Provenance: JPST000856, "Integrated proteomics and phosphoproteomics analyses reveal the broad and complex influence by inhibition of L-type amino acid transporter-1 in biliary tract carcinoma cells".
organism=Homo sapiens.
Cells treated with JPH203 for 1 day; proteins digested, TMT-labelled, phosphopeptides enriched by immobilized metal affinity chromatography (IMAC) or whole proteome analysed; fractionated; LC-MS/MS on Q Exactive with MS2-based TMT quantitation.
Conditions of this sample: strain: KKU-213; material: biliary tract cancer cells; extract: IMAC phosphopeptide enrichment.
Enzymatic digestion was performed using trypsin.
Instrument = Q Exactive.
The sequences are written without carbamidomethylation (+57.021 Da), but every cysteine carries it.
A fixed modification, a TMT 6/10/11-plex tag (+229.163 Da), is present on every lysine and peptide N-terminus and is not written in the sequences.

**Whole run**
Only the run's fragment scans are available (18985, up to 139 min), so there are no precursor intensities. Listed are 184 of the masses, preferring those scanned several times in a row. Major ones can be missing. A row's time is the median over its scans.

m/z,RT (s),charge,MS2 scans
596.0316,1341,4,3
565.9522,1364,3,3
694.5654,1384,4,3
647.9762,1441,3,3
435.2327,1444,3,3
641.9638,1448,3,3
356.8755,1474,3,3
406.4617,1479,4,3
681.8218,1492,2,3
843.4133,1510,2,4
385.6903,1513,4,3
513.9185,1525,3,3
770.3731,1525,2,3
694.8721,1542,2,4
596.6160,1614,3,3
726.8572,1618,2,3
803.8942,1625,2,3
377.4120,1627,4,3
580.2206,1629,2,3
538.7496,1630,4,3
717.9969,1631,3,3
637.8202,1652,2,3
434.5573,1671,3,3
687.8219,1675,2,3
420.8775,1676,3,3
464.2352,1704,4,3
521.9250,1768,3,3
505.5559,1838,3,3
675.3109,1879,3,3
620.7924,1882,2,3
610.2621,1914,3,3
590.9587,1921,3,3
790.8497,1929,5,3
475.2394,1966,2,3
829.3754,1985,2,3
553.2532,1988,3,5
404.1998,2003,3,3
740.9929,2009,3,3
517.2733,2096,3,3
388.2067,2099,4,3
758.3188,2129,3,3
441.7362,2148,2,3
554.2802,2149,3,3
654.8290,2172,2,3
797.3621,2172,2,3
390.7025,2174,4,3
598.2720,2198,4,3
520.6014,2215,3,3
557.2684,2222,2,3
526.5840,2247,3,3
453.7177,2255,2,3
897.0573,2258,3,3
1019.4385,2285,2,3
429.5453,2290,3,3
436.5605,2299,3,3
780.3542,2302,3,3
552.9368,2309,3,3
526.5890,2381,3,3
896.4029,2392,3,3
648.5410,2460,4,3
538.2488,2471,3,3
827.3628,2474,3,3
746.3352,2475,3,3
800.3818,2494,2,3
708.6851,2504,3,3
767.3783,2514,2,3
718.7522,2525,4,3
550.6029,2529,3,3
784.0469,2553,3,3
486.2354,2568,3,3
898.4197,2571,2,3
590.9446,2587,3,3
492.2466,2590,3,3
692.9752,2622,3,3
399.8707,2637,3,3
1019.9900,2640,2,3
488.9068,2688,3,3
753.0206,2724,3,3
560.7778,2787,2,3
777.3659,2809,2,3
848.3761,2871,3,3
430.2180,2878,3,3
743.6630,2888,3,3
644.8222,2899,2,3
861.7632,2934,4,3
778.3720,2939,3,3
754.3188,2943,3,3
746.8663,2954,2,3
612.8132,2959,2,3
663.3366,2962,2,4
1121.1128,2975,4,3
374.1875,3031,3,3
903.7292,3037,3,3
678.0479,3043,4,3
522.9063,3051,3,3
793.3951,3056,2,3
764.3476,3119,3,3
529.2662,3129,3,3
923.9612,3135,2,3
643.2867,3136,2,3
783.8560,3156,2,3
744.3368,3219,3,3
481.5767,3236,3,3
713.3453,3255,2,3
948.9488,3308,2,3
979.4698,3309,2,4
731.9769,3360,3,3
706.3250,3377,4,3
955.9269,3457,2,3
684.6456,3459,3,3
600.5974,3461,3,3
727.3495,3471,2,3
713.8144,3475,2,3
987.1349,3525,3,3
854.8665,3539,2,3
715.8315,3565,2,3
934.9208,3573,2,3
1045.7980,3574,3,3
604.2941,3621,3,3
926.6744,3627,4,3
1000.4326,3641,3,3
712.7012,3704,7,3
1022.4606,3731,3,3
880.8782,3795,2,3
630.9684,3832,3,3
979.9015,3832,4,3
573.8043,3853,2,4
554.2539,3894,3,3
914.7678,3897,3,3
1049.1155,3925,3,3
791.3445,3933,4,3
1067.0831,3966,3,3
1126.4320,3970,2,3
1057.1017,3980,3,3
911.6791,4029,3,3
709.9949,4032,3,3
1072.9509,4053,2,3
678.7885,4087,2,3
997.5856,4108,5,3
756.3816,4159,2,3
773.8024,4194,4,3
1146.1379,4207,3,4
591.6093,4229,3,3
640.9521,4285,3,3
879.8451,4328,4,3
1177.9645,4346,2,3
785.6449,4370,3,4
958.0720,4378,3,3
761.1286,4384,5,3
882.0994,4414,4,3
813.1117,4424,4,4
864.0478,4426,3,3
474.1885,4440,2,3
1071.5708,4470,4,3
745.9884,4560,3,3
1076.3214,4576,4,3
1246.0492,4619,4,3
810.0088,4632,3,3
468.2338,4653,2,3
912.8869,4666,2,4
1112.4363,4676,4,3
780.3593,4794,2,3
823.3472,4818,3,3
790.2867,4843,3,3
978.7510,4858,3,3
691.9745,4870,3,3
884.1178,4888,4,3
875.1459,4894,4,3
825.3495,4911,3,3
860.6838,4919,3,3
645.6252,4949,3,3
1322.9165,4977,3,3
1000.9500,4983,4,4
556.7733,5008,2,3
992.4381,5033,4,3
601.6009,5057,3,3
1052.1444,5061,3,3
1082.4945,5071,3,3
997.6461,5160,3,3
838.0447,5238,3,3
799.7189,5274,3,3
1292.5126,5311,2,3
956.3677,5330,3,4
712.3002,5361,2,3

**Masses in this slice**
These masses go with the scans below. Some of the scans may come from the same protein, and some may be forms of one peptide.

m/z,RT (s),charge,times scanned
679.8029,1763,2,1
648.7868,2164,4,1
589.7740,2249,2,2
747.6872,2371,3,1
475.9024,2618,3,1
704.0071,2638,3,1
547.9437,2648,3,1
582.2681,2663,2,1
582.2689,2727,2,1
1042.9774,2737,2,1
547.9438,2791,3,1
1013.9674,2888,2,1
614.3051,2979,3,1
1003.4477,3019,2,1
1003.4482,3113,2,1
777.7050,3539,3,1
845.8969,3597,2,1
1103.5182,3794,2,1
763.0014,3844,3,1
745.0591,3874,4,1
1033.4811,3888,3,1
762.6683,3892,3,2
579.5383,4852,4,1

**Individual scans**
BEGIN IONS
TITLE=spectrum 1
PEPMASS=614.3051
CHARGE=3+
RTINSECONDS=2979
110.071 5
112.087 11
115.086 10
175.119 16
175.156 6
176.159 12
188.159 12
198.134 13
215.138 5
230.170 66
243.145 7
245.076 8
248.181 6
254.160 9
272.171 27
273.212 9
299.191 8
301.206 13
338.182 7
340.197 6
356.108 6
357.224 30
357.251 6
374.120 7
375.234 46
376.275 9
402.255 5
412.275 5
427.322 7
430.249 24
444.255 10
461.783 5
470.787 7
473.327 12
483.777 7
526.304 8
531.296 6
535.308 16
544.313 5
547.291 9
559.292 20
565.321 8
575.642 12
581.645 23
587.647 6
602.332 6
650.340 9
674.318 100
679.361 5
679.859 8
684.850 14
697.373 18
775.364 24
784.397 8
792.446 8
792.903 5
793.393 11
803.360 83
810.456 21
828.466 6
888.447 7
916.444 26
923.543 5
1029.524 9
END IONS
Ion assignments: no ion series assigned
Candidates, best first: unidentified

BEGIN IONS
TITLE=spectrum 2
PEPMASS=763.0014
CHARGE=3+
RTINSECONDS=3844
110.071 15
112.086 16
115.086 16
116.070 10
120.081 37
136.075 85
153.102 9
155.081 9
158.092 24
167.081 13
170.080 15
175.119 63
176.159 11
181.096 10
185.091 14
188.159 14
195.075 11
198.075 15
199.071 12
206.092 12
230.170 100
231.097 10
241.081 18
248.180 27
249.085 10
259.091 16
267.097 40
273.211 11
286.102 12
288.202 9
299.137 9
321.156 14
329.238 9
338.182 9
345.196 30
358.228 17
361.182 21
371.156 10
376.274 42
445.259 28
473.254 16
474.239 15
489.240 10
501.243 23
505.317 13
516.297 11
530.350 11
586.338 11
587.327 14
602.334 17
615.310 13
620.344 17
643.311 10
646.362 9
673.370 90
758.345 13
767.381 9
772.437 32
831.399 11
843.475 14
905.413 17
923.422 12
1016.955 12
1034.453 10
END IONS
Ion assignments: R-NH3 immonium (112.086); Y immonium (136.075); y1-NH3 (158.092); y1 (175.119); y3^2 (181.096); cleaved tag (230.170); y3 (361.182); b2 (445.259); y4 (489.240); a3 (530.350); b4 (673.370); b5 (772.437); b6 (843.475)
Candidates, best first:
  SQIDVALSQDS[Phospho]T[Phospho]YQGER at M+1: outside chance, 20%
  SQIDVALSQDS[Phospho]TY[Phospho]QGER at M+1: outside chance, 15%
  SQIDVALS[Phospho]QDS[Phospho]TYQGER at M+1: outside chance, 15%
  SQIDVALSQDST[Phospho]Y[Phospho]QGER at M+1: outside chance, 10%
These differ only in where the modification sits.
From: Regulator of nonsense transcripts 1 (UPF1, Q92900), if the peptide is right

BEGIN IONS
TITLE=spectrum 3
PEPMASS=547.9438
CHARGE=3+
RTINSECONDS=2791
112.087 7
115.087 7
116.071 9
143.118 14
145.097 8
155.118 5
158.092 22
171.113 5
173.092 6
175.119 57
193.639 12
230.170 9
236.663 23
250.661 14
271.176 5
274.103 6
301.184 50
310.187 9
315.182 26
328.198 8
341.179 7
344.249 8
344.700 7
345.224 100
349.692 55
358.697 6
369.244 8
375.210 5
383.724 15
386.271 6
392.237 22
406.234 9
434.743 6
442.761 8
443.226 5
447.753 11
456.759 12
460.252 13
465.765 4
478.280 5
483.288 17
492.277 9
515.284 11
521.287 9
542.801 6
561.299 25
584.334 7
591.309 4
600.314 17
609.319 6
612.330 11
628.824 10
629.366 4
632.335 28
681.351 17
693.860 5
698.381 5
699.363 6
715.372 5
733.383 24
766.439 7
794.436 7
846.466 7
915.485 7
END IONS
Ion assignments: R-NH3 immonium (112.087); internal GL-CO (143.118); internal TA-CO (145.097); y1-NH3 (158.092); internal GL (171.113); internal TA (173.092); y1 (175.119); b1^2 (193.639); cleaved tag (230.170); b2^2 (250.661); y2-NH3 (271.176); internal TDG (274.103); b3^2 (315.182); y3-NH3 (328.198); y3 (345.224); b4-H3PO4^2 (349.692); b1 (386.271); b5-H3PO4^2 (406.234); y4-NH3 (443.226); b6-H3PO4^2 (456.759); y4 (460.252); b2-NH3 (483.288); b7-H3PO4^2 (492.277); prec-H3PO4^3 (515.284); b8-H3PO4^2 (542.801); y5 (561.299); b9-H3PO4^2 (600.314); b3-NH3 (612.330); b10-H3PO4^2 (628.824); y6 (632.335); b4-H3PO4 (698.381); y7-H2O (715.372); y7 (733.383); y8 (846.466); y9-H3PO4 (915.485)
Candidates, best first:
  RNES[Phospho]LTATDGLR: secure, 99%
From: SH3 and PX domain-containing protein 2A (SH3PXD2A, Q5TCZ1)

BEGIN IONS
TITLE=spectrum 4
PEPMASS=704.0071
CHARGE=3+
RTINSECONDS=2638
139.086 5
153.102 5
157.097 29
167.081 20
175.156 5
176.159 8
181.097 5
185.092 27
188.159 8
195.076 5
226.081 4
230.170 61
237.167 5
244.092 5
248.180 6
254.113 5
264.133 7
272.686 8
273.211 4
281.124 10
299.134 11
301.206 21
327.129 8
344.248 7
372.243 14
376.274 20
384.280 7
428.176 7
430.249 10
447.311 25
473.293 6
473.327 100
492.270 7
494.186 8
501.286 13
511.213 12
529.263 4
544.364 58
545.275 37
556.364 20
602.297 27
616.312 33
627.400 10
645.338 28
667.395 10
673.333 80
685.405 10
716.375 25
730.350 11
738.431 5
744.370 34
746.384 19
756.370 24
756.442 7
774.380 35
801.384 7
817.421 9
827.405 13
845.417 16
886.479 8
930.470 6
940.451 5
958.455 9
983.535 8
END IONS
Ion assignments: no ion series assigned
Candidates, best first: unassigned

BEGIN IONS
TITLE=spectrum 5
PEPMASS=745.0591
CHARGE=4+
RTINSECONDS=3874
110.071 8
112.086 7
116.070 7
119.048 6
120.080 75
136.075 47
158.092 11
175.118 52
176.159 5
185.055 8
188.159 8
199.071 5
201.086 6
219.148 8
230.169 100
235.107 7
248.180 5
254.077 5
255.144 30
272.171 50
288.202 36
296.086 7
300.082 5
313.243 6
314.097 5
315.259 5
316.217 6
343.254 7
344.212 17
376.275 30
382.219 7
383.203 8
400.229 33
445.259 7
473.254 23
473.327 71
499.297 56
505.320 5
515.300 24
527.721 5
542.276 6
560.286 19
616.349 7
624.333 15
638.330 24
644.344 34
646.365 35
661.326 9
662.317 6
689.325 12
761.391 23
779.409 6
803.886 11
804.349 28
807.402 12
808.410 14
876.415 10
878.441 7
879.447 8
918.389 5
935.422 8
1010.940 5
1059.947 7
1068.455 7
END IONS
Ion assignments: R-NH3 immonium (112.086); F immonium (120.080); y1-NH3 (158.092); y1 (175.118); cleaved tag (230.169); y2-NH3 (255.144); y2 (272.171); a1 (316.217); b1 (344.212); y3-H2O (382.219); y3-NH3 (383.203); y3 (400.229); a2 (445.259); b2 (473.254); y4 (499.297); b3-H2O (542.276); b3 (560.286); b7^2 (638.330); y5 (646.365); b4 (689.325); y6 (761.391); b10-H3PO4^2 (803.886); b5 (804.349); y7 (876.415); b6 (918.389)
Candidates, best first:
  NESEDNKFS[Phospho]DDS[Phospho]DDDFVQPR: secure, 99%
From: Transcription intermediary factor 1-alpha (TRIM24, O15164)

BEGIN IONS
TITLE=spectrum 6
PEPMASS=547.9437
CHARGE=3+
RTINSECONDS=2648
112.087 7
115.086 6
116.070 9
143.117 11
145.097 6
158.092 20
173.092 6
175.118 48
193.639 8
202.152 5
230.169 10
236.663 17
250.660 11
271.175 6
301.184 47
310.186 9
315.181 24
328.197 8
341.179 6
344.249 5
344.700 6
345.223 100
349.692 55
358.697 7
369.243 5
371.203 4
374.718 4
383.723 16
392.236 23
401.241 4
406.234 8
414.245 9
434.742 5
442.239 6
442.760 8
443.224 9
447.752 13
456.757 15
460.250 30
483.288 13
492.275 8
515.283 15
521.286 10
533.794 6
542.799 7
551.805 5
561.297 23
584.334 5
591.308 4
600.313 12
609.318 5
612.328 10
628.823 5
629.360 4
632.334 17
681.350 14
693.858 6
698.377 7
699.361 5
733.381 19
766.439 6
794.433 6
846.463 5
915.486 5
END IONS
Same precursor as scan 3, but 2 min earlier. The peaks in common include that scan's b3^2, y1, y3, y4, y5, y6, y7 and y8.
Ion assignments: R-NH3 immonium (112.087); internal TA-CO (145.097); y1-NH3 (158.092); internal TA (173.092); y1 (175.118); b1^2 (193.639); cleaved tag (230.169); b2^2 (250.660); y2-NH3 (271.175); b3^2 (315.181); y3-NH3 (328.197); y3 (345.223); b4-H3PO4^2 (349.692); b5-H3PO4^2 (406.234); y4-H2O (442.239); y4-NH3 (443.224); b6-H3PO4^2 (456.757); y4 (460.250); b2-NH3 (483.288); b7-H3PO4^2 (492.275); prec-H3PO4^3 (515.283); b8-H3PO4^2 (542.799); y5 (561.297); b9-H3PO4^2 (600.313); b3-NH3 (612.328); b10-H3PO4^2 (628.823); b3 (629.360); y6 (632.334); b4-H3PO4 (698.377); y7 (733.381); y8 (846.463); y9-H3PO4 (915.486)
Candidates, best first:
  RNES[Phospho]LTATDGLR: secure, 99%
From: SH3 and PX domain-containing protein 2A (SH3PXD2A, Q5TCZ1)

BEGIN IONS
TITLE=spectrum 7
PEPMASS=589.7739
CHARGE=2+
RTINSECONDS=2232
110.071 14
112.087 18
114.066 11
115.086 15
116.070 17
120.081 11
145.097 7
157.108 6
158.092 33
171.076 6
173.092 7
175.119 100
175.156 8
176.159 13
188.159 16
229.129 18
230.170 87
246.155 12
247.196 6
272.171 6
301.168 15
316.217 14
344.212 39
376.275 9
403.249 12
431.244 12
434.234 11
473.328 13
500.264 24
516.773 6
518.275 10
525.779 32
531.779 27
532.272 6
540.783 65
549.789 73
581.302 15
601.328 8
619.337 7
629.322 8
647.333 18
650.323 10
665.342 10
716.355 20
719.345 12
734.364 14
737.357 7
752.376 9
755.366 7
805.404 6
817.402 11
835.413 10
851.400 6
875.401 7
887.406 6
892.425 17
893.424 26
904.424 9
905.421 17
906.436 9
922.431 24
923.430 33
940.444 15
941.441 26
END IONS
Ion assignments: R-NH3 immonium (112.087); F immonium (120.081); y1-H2O (157.108); y1-NH3 (158.092); y1 (175.119); y2-NH3 (229.129); cleaved tag (230.170); y2 (246.155); a1 (316.217); b1 (344.212); a2 (403.249); b2 (431.244); y4 (434.234); b3-H3PO4 (500.264); prec-H3PO4^2 (540.783); y5 (581.302); b4-H3PO4 (647.333); y6-H3PO4 (650.323); b5-H3PO4 (734.364); y7-H3PO4 (737.357); b6-H3PO4 (835.413)
Candidates, best first:
  NSS[Phospho]FSTAR: uncertain, 60%
  NSSFST[Phospho]AR: outside chance, 25%
  NSSFS[Phospho]TAR: outside chance, 10%
These differ only in where the modification sits.
From: SH3 and PX domain-containing protein 2A (SH3PXD2A, Q5TCZ1)

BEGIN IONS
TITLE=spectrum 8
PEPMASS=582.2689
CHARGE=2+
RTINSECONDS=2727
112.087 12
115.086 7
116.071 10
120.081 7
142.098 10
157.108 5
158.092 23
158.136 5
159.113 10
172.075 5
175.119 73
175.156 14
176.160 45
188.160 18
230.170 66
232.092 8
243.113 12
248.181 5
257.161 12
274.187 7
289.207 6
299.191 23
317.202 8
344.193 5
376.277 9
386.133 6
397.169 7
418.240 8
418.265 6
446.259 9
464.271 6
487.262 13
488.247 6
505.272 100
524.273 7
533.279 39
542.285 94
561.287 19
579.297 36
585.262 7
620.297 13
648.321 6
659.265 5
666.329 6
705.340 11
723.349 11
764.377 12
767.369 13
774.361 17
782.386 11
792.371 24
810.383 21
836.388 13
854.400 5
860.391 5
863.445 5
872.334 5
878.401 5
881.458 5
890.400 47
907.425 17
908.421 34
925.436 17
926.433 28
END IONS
Ion assignments: R-NH3 immonium (112.087); F immonium (120.081); y1-H2O (157.108); y1-NH3 (158.092); y1 (175.119); cleaved tag (230.170); internal SGS (232.092); y2-NH3 (257.161); y2 (274.187); y3-NH3 (344.193); b1 (397.169); y4 (418.240); b2-H3PO4 (446.259); y5-H2O (487.262); y5-NH3 (488.247); y5 (505.272); prec-H3PO4^2 (533.279); b3-H3PO4 (561.287); y6 (620.297); b4-H3PO4 (648.321); b3 (659.265); b5-H3PO4 (705.340); y7 (767.369); b6-H3PO4 (792.371); b6-H2O (872.334)
Candidates, best first:
  S[Phospho]FDSGSVR: secure, 99%
From: Interferon regulatory factor 6 (IRF6, O14896)

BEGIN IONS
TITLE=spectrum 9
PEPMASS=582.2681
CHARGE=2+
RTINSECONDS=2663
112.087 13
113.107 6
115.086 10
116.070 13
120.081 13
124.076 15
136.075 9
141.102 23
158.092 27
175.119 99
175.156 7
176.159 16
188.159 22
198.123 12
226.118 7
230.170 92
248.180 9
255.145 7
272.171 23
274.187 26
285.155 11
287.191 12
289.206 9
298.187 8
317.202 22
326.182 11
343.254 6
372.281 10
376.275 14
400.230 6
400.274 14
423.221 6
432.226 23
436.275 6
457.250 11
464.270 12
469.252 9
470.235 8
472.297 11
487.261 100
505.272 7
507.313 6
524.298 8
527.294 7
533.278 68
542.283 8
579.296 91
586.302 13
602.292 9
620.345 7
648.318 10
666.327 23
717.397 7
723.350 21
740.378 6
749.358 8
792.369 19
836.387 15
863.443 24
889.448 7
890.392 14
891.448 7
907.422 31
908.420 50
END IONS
Ion assignments: R-NH3 immonium (112.087); F immonium (120.081); y1-NH3 (158.092); y1 (175.119); cleaved tag (230.170); y2 (274.187); a1 (289.206); b1 (317.202); y4-H3PO4 (400.230); a2 (436.275); b2 (464.270); y5-H3PO4 (487.261); prec-H3PO4^2 (533.278); b3 (579.296); y6-H3PO4 (602.292); b4-H2O (648.318); b4 (666.327); b5 (723.350); y7-H3PO4 (749.358); b6-H3PO4 (792.369); b7-H3PO4 (891.448)
Candidates, best first:
  SFDSGS[Phospho]VR: secure, 99%
From: Interferon regulatory factor 6 (IRF6, O14896)

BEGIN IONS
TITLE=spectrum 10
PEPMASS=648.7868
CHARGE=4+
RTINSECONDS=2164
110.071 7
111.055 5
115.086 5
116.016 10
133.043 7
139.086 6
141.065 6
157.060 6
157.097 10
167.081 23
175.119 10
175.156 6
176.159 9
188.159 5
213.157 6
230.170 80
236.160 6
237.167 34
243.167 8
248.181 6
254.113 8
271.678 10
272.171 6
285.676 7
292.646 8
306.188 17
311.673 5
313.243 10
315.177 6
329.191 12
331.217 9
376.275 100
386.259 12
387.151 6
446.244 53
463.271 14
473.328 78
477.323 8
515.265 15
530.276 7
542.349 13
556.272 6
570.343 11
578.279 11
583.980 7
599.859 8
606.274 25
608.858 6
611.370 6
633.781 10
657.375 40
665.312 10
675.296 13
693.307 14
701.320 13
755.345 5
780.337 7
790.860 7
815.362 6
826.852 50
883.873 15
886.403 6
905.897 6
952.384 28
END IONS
Ion assignments: C(cam) immonium (133.043); cleaved tag (230.170); y2^2 (237.167); y3-H3PO4^2 (271.678); internal ASR (315.177); y4-H3PO4^2 (329.191); b1 (331.217); y1 (376.275); internal PSSD (387.151); b2 (446.244); y2 (473.328); y3-H3PO4 (542.349); a3 (578.279); b3 (606.274); b10^2 (633.781); y4-H3PO4 (657.375); a4 (665.312); b4-H2O (675.296); b4 (693.307); y4 (755.345); b5 (780.337); b14^2 (826.852); b15^2 (883.873); b7 (952.384)
Candidates, best first:
  TDCSSGDASRPSSDNADS[Phospho]PK: secure, 99%
From: Rho guanine nucleotide exchange factor 12 (ARHGEF12, Q9NZN5)

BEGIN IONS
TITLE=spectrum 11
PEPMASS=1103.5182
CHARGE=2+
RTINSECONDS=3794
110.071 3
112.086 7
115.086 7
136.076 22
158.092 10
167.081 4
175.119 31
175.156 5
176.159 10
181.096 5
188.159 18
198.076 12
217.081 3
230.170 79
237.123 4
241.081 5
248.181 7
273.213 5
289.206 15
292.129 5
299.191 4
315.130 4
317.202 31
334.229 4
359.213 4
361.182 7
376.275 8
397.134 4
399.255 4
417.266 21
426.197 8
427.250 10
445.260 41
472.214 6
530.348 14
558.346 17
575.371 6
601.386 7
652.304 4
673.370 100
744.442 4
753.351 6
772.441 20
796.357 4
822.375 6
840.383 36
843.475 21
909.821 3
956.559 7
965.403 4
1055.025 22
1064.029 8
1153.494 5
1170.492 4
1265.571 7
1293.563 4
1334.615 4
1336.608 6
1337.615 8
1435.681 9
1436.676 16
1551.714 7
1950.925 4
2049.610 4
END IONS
Ion assignments: R-NH3 immonium (112.086); Y immonium (136.076); y1-NH3 (158.092); y1 (175.119); cleaved tag (230.170); a1 (289.206); internal YQ (292.129); internal QGE (315.130); b1 (317.202); y3 (361.182); a2 (417.266); b2-H2O (427.250); b2 (445.260); y4-NH3 (472.214); a3 (530.348); b3 (558.346); y5 (652.304); b4 (673.370); a5 (744.442); y6 (753.351); b5 (772.441); y7-H2O (822.375); y7 (840.383); b6 (843.475); b7 (956.559); y11-H3PO4 (1265.571); y12-H3PO4 (1336.608); y12-H3PO4 13C (1337.615)
Candidates, best first:
  SQIDVALS[Phospho]QDSTYQGER: probable, 95%
From: Regulator of nonsense transcripts 1 (UPF1, Q92900)

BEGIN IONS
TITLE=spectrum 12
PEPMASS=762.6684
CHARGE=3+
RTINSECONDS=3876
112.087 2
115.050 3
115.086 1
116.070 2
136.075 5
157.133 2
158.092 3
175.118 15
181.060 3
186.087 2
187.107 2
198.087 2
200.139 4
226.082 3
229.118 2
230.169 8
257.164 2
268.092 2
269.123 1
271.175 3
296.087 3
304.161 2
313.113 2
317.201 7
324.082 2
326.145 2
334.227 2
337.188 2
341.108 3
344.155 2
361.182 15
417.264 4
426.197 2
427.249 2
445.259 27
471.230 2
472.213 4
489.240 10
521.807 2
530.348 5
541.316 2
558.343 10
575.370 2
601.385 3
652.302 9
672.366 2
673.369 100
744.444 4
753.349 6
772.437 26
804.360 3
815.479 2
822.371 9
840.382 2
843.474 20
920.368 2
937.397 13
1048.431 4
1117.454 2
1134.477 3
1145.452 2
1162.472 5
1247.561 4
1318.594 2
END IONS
Compared with scan 11, this peptide measures about 79.96 Da heavier. The peaks in common include scan 11's b3, b4, b5, b6, y1, y3, y5 and y6.
Ion assignments: R-NH3 immonium (112.087); Y immonium (136.075); y1-NH3 (158.092); y1 (175.118); internal QG (186.087); internal ID (229.118); cleaved tag (230.169); y2 (304.161); b1 (317.201); y3-NH3 (344.155); y3 (361.182); a2 (417.264); b2-H2O (427.249); b2 (445.259); y4-H2O (471.230); y4-NH3 (472.213); y4 (489.240); a3 (530.348); b3-NH3 (541.316); b3 (558.343); y5 (652.302); b4 (673.369); a5 (744.444); y6 (753.349); b5 (772.437); a6 (815.479); y7-H3PO4 (822.371); b6 (843.474); y8-H3PO4 (937.397)
Candidates, best first:
  SQIDVALS[Phospho]QDS[Phospho]TYQGER: secure, 98%
From: Regulator of nonsense transcripts 1 (UPF1, Q92900)

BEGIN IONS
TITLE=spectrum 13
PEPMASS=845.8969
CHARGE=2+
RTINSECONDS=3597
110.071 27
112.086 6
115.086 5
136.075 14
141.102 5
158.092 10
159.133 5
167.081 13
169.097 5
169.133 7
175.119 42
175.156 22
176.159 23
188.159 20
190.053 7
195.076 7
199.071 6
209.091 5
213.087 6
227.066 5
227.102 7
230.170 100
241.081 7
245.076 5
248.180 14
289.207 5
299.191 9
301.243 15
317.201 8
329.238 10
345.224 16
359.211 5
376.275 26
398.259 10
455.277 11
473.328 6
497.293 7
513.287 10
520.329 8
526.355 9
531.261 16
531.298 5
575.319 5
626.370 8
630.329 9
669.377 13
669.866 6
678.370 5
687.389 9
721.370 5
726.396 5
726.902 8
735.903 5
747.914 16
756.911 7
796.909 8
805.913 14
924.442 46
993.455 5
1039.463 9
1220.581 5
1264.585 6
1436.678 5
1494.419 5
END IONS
Ion assignments: R-NH3 immonium (112.086); Y immonium (136.075); y1-NH3 (158.092); y1 (175.119); cleaved tag (230.170); a1 (301.243); b1 (329.238); y3 (345.224); b2-H3PO4 (398.259); b3-H3PO4 (455.277); y5 (575.319); b5-H3PO4 (669.377); b6-H3PO4 (726.396); prec-H3PO4^2 (796.909); y8 (924.442); y9 (1039.463); y12-H3PO4 (1264.585)
Candidates, best first:
  VS[Phospho]GVDGYETEGIR: secure, 99%
From: DNA replication licensing factor MCM6 (MCM6, Q14566)

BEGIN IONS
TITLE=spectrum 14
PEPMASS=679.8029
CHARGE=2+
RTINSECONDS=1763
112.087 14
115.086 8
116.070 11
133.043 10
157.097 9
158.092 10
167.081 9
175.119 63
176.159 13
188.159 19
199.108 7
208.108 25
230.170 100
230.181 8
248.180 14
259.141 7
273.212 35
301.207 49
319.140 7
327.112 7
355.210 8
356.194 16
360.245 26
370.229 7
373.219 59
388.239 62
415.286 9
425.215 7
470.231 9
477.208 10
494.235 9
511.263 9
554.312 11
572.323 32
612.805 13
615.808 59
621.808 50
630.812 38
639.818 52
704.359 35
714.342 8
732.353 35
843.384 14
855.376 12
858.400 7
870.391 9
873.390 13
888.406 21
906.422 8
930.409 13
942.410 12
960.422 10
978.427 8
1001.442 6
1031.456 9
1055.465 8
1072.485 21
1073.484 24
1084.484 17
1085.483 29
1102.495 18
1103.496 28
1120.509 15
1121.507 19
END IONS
Ion assignments: R-NH3 immonium (112.087); C(cam) immonium (133.043); y1-NH3 (158.092); y1 (175.119); cleaved tag (230.170); y2-NH3 (259.141); a1 (273.212); b1 (301.207); y3-H2O (355.210); y3-NH3 (356.194); a2 (360.245); b2-H2O (370.229); y3 (373.219); b2 (388.239); b4-H2O (554.312); b4 (572.323); prec-H3PO4^2 (630.812); a5 (704.359); b5-H2O (714.342); b5 (732.353); y8-H3PO4 (873.390); b7-H3PO4 (888.406); y9-H3PO4 (960.422)
Candidates, best first:
  ASPSCSS[Phospho]PTR: probable, 95%
From: NOP protein chaperone 1 (NOPCHAP1, Q8N5I9)

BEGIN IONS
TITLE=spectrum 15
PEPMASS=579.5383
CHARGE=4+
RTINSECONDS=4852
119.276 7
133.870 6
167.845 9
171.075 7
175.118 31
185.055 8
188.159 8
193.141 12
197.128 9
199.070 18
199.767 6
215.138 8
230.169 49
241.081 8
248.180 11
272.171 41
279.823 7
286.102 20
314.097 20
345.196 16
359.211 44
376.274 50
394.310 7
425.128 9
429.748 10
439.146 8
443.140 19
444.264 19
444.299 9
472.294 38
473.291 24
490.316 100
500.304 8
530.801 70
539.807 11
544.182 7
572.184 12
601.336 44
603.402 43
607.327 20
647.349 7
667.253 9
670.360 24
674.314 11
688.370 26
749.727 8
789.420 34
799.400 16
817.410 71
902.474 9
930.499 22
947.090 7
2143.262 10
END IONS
Ion assignments: cleaved tag (230.169); b1 (359.211); y1 (376.274); a2 (444.299); b2 (472.294); y2-NH3 (473.291); y2 (490.316); b3 (601.336); y3 (603.402); b4-H2O (670.360); b4 (688.370); a5 (789.420); b5-H2O (799.400); b5 (817.410); b6 (930.499)
Candidates, best first:
  EIESEIDS[Phospho]EEELINK: secure, 99%
From: DNA replication licensing factor MCM6 (MCM6, Q14566)

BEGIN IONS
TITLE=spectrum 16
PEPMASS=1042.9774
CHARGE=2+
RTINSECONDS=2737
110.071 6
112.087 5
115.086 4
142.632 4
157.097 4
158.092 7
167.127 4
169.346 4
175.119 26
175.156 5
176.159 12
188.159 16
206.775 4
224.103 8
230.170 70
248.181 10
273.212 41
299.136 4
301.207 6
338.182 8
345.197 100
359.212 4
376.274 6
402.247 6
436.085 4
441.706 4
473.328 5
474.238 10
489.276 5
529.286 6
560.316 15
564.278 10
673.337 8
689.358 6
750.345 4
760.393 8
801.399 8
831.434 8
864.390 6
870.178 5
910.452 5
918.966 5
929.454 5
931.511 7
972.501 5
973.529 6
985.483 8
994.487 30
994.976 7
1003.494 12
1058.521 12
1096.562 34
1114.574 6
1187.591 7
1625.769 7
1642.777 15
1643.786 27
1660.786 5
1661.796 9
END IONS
Ion assignments: R-NH3 immonium (112.087); y1-NH3 (158.092); y1 (175.119); cleaved tag (230.170); b1 (345.197); y4 (402.247); y5 (489.276); b3 (529.286); y6 (560.316); b5 (673.337); y7 (689.358); y8 (760.393); b6 (801.399); y9 (831.434); b7 (929.454); y12-H3PO4 (1058.521)
Candidates, best first:
  DPSGSQQS[Phospho]ASAAEASGGLR: uncertain, 55%
  DPSGSQQSAS[Phospho]AAEASGGLR: uncertain, 45%
These differ only in where the modification sits.
From: Sphingosine 1-phosphate receptor 5 (S1PR5, Q9H228)

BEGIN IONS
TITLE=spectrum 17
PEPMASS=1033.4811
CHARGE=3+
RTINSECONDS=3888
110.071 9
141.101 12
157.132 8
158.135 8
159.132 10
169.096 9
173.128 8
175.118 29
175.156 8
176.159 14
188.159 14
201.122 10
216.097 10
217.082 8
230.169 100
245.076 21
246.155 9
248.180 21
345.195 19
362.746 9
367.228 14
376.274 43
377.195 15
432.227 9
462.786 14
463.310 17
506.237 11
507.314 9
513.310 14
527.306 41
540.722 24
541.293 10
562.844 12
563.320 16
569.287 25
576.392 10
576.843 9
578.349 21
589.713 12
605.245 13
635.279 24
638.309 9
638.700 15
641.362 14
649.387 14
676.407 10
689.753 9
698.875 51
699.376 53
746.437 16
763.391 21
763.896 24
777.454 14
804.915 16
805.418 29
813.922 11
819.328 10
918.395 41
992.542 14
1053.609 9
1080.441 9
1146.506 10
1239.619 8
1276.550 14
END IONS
Ion assignments: H immonium (110.071); y1 (175.118); cleaved tag (230.169); y2 (246.155); b2^2 (362.746); b1 (367.228); y3 (377.195); b4^2 (462.786); y4 (506.237); b5^2 (527.306); b6^2 (576.843); y5 (635.279); b7^2 (641.362); b8^2 (698.875); b8^2 13C (699.376); b9^2 (763.391); b9^2 13C (763.896); b10-H2O^2 (804.915); b10-H2O^2 13C (805.418); b10^2 (813.922); y7-H3PO4 (819.328); y8-H3PO4 (918.395); b5 (1053.609); y10-H3PO4 (1146.506)
Candidates, best first:
  HKAEEVEDETVELDVS[Phospho]DEEMAR: secure, 99%
From: M-phase phosphoprotein 6 (MPHOSPH6, Q99547)

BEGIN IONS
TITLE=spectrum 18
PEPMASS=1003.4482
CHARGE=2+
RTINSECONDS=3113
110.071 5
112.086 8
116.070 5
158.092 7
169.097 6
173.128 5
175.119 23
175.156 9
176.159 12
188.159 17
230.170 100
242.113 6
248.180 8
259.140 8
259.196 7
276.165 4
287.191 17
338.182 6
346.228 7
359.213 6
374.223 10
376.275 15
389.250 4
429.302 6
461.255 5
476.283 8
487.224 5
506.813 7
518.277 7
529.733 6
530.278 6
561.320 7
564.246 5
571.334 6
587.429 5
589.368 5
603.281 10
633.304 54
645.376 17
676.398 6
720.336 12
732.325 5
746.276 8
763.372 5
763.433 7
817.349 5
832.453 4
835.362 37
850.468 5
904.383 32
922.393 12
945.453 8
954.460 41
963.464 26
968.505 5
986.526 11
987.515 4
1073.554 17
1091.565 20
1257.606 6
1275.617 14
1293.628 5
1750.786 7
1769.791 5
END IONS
Ion assignments: R-NH3 immonium (112.086); y1-NH3 (158.092); y1 (175.119); cleaved tag (230.170); internal SPG (242.113); y2-NH3 (259.140); a1 (259.196); y2 (276.165); b1 (287.191); a2 (346.228); b2 (374.223); y3 (389.250); b3 (461.255); y4 (476.283); b4 (518.277); y5 (589.368); b5 (633.304); y6 (676.398); b6 (720.336); y7 (763.433); b7-H2O (817.349); y8-H3PO4 (832.453); b7 (835.362); b8-H2O (904.383); b8 (922.393); prec-H3PO4^2 (954.460); y10-H3PO4 (986.526); y11-H3PO4 (1073.554); y13-H3PO4 (1275.617)
Candidates, best first:
  GSSGDSDSPGS[Phospho]SSLSLTR: favoured, 80%
  GSSGDSDSPGSS[Phospho]SLSLTR: outside chance, 5%
  GSSGDSDS[Phospho]PGSSSLSLTR: outside chance, 5%
These differ only in where the modification sits.
From: SH3 and PX domain-containing protein 2A (SH3PXD2A, Q5TCZ1)

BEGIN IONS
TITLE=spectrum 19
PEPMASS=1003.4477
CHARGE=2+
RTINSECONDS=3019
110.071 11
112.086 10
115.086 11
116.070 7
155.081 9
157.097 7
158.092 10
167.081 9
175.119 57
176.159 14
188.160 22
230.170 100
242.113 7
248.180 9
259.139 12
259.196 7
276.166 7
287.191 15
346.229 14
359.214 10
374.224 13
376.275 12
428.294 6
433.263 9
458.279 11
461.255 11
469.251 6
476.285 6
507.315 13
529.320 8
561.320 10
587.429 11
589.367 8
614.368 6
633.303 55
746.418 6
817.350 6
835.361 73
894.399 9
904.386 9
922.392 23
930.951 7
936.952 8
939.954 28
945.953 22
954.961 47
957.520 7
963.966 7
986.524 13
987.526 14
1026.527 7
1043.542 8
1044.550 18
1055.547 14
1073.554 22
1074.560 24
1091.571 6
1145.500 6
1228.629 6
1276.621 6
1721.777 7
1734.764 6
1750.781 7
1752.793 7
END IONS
Ion assignments: R-NH3 immonium (112.086); internal PG (155.081); y1-NH3 (158.092); y1 (175.119); cleaved tag (230.170); internal SPG (242.113); y2-NH3 (259.139); a1 (259.196); y2 (276.166); b1 (287.191); a2 (346.229); b2 (374.224); a3 (433.263); b3 (461.255); y4 (476.285); y5 (589.367); b5 (633.303); b7-H2O (817.350); b7 (835.361); a8 (894.399); b8-H2O (904.386); b8 (922.392); y10-H3PO4 (986.524); y10-H3PO4 13C (987.526); y11-H3PO4 (1073.554); y11-H3PO4 13C (1074.560)
Candidates, best first:
  GSSGDSDSPGS[Phospho]SSLSLTR: uncertain, 45%
  GSSGDSDSPGSSS[Phospho]LSLTR: outside chance, 30%
  GSSGDSDSPGSS[Phospho]SLSLTR: outside chance, 20%
These differ only in where the modification sits.
From: SH3 and PX domain-containing protein 2A (SH3PXD2A, Q5TCZ1)

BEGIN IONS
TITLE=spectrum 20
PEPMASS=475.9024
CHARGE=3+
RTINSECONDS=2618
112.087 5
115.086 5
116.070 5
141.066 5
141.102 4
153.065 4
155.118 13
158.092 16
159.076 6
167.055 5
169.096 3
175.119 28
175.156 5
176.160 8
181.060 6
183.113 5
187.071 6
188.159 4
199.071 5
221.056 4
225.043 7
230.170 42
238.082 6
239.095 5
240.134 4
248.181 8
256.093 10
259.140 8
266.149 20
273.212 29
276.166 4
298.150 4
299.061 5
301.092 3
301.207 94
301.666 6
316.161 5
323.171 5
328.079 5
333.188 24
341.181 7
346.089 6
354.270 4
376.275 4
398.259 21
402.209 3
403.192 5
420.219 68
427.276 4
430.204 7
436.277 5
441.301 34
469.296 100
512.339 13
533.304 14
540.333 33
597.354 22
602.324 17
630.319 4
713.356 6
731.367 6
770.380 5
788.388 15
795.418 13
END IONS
Ion assignments: R-NH3 immonium (112.087); internal GT-H2O (141.066); internal PA-CO (141.102); y1-NH3 (158.092); internal GT (159.076); internal PA (169.096); y1 (175.119); internal GE (187.071); cleaved tag (230.170); internal PAA (240.134); y2-NH3 (259.140); a1 (273.212); y2 (276.166); b1 (301.207); y6-H3PO4^2 (301.666); y3-NH3 (316.161); y3 (333.188); b2 (398.259); y4-H2O (402.209); y4-NH3 (403.192); y4 (420.219); a3 (441.301); b3 (469.296); a4 (512.339); y5 (533.304); b4 (540.333); b5 (597.354); y6-H3PO4 (602.324); y7-H3PO4 (731.367); y8-H3PO4 (788.388); b7-H3PO4 (795.418)
Candidates, best first:
  APAAGES[Phospho]LSGTR: secure, 99%
From: TBC1 domain family member 10A (TBC1D10A, Q9BXI6)

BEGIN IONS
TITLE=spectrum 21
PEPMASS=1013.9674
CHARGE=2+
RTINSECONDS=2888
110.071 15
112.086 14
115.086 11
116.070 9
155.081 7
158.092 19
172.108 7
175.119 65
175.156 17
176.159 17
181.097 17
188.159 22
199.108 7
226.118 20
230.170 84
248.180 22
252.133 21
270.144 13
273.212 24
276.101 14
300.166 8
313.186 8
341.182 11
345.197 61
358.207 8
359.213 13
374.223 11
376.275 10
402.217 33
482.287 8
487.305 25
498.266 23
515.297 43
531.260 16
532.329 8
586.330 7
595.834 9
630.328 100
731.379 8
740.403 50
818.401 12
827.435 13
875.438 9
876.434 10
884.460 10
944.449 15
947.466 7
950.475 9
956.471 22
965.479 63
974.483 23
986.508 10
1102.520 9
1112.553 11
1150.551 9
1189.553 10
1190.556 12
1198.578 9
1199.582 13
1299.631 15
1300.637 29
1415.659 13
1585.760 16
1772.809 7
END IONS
Ion assignments: R-NH3 immonium (112.086); internal PG (155.081); y1-NH3 (158.092); y1 (175.119); internal PT-H2O (181.097); internal PT (199.108); internal PGA (226.118); cleaved tag (230.170); internal APT-H2O (252.133); internal APT (270.144); y3-NH3 (300.166); internal APTA (341.182); b1 (345.197); a2 (374.223); b2 (402.217); a3 (487.305); y5-NH3 (498.266); b3 (515.297); y6 (586.330); b4 (630.328); b5 (731.379); y8 (740.403); b6 (818.401); y9 (827.435); b7 (875.438); b7 13C (876.434); y10 (884.460); b8-H3PO4 (944.449); b10-H3PO4 (1102.520); b11-H3PO4 (1189.553); b11-H3PO4 13C (1190.556); y14-H3PO4 (1198.578); y14-H3PO4 13C (1199.582); y15-H3PO4 (1299.631)
Candidates, best first:
  DGLDTSGS[Phospho]TGSPGAPTAAR: favoured, 75%
  DGLDTSGST[Phospho]GSPGAPTAAR: outside chance, 20%
These differ only in where the modification sits.
From: Sphingosine 1-phosphate receptor 5 (S1PR5, Q9H228)

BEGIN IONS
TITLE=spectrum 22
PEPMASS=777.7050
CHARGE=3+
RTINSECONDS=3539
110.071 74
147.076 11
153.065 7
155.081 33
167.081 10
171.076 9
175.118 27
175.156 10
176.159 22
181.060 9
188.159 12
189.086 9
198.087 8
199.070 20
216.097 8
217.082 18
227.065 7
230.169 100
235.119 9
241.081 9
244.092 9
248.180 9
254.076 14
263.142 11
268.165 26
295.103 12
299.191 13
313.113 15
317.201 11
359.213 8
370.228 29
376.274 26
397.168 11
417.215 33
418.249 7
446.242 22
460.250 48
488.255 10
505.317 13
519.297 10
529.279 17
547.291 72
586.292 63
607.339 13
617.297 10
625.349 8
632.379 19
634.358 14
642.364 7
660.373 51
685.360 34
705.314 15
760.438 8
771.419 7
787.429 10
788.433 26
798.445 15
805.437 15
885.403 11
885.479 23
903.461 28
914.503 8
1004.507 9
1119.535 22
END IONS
Ion assignments: y1 (175.118); cleaved tag (230.169); b1 (317.201); a2 (418.249); b2 (446.242); y4 (460.250); a3 (519.297); b3-H2O (529.279); b3 (547.291); y6-H3PO4 (586.292); a4 (632.379); b4-H2O (642.364); b4 (660.373); y7-H3PO4 (685.360); a5 (760.438); b5 (788.433); y8-H3PO4 (798.445); y9-H3PO4 (885.479); b6 (903.461); b7 (1004.507); b8 (1119.535)
Candidates, best first:
  SETIQDTDTQSLVGS[Phospho]PSTR: secure, 99%
From: Rho guanine nucleotide exchange factor 12 (ARHGEF12, Q9NZN5)

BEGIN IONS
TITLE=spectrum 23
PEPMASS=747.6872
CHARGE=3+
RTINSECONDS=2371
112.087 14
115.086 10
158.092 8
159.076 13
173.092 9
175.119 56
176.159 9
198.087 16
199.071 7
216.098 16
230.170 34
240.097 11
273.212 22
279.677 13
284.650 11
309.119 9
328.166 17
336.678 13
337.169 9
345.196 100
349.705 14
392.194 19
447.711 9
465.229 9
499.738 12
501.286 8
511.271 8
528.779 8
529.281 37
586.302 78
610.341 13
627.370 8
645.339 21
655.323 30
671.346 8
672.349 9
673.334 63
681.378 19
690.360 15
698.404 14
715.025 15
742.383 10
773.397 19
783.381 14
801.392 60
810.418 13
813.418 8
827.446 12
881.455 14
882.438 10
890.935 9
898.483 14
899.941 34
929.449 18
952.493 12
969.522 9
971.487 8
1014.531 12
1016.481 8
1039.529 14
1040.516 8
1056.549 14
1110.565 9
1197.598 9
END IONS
Ion assignments: R-NH3 immonium (112.087); y1-NH3 (158.092); internal SA (159.076); y1 (175.119); internal SQ-H2O (198.087); internal SQ (216.098); cleaved tag (230.170); y5^2 (279.677); b1 (345.196); y7-H3PO4^2 (349.705); a3 (501.286); b3-H2O (511.271); y11-H3PO4^2 (528.779); b3 (529.281); b4 (586.302); y6-H3PO4 (627.370); a5 (645.339); b5-H2O (655.323); b5 (673.334); y7-H3PO4 (698.404); prec-H3PO4^3 (715.025); a6 (773.397); b6-H2O (783.381); b6 (801.392); y8-H3PO4 (827.446); y9-H3PO4 (898.483); y19-H3PO4^2 (899.941); b7 (929.449); y10-H3PO4 (969.522); b8 (1016.481); y11-H3PO4 (1056.549)
Candidates, best first:
  DPSGSQQSASAAEAS[Phospho]GGLRR: secure, 99%
From: Sphingosine 1-phosphate receptor 5 (S1PR5, Q9H228)

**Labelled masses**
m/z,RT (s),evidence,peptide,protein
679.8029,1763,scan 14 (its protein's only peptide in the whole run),ASPSCSS[Phospho]PTR,NOPCHAP1 (rests on one peptide)
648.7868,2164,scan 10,TDCSSGDASRPSSDNADS[Phospho]PK,ARHGEF12
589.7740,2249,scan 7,NSS[Phospho]FSTAR (site uncertain),SH3PXD2A
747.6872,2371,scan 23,DPSGSQQSASAAEAS[Phospho]GGLRR,S1PR5
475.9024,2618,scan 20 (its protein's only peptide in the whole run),APAAGES[Phospho]LSGTR,TBC1D10A (rests on one peptide)
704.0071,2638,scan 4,unassigned,-
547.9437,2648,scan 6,RNES[Phospho]LTATDGLR,SH3PXD2A
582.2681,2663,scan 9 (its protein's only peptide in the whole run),SFDSGS[Phospho]VR,IRF6 (rests on one peptide)
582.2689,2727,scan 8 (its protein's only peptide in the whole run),S[Phospho]FDSGSVR,IRF6 (rests on one peptide)
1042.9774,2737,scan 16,DPSGSQQS[Phospho]ASAAEASGGLR (site uncertain),S1PR5
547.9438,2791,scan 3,RNES[Phospho]LTATDGLR,SH3PXD2A
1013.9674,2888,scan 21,DGLDTSGS[Phospho]TGSPGAPTAAR (site uncertain),S1PR5
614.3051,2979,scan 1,unassigned,-
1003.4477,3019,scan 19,GSSGDSDSPGS[Phospho]SSLSLTR (site uncertain),SH3PXD2A
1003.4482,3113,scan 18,GSSGDSDSPGS[Phospho]SSLSLTR (site uncertain),SH3PXD2A
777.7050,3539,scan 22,SETIQDTDTQSLVGS[Phospho]PSTR,ARHGEF12
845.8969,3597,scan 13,VS[Phospho]GVDGYETEGIR,MCM6
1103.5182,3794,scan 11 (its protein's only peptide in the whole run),SQIDVALS[Phospho]QDSTYQGER,UPF1 (rests on one peptide)
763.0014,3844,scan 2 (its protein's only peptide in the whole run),SQIDVALSQDS[Phospho]T[Phospho]YQGER at M+1 (only a guess),"UPF1, if the peptide is right (rests on one peptide)"
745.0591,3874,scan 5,NESEDNKFS[Phospho]DDS[Phospho]DDDFVQPR,TRIM24
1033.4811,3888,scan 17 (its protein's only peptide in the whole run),HKAEEVEDETVELDVS[Phospho]DEEMAR,MPHOSPH6 (rests on one peptide)
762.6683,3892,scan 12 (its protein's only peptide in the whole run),SQIDVALS[Phospho]QDS[Phospho]TYQGER,UPF1 (rests on one peptide)
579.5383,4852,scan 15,EIESEIDS[Phospho]EEELINK,MCM6

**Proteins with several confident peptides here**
- Scans 3, 6, 7, 18 and 19: 3 peptides of SH3 and PX domain-containing protein 2A (SH3PXD2A, Q5TCZ1). These scans cover residues 637-654, 999-1010 and 1015-1022 of its 1133 residues.
- Scans 10 and 22: 2 peptides of Rho guanine nucleotide exchange factor 12 (ARHGEF12, Q9NZN5). These scans cover residues 292-311 and 327-345 of its 1544 residues.
- Scans 13 and 15: 2 peptides of DNA replication licensing factor MCM6 (MCM6, Q14566). These scans cover residues 270-282 and 755-769 of its 821 residues.
- Scans 16, 21 and 23: 3 peptides of Sphingosine 1-phosphate receptor 5 (S1PR5, Q9H228). These scans cover residues 331-350 and 371-389 of its 398 residues.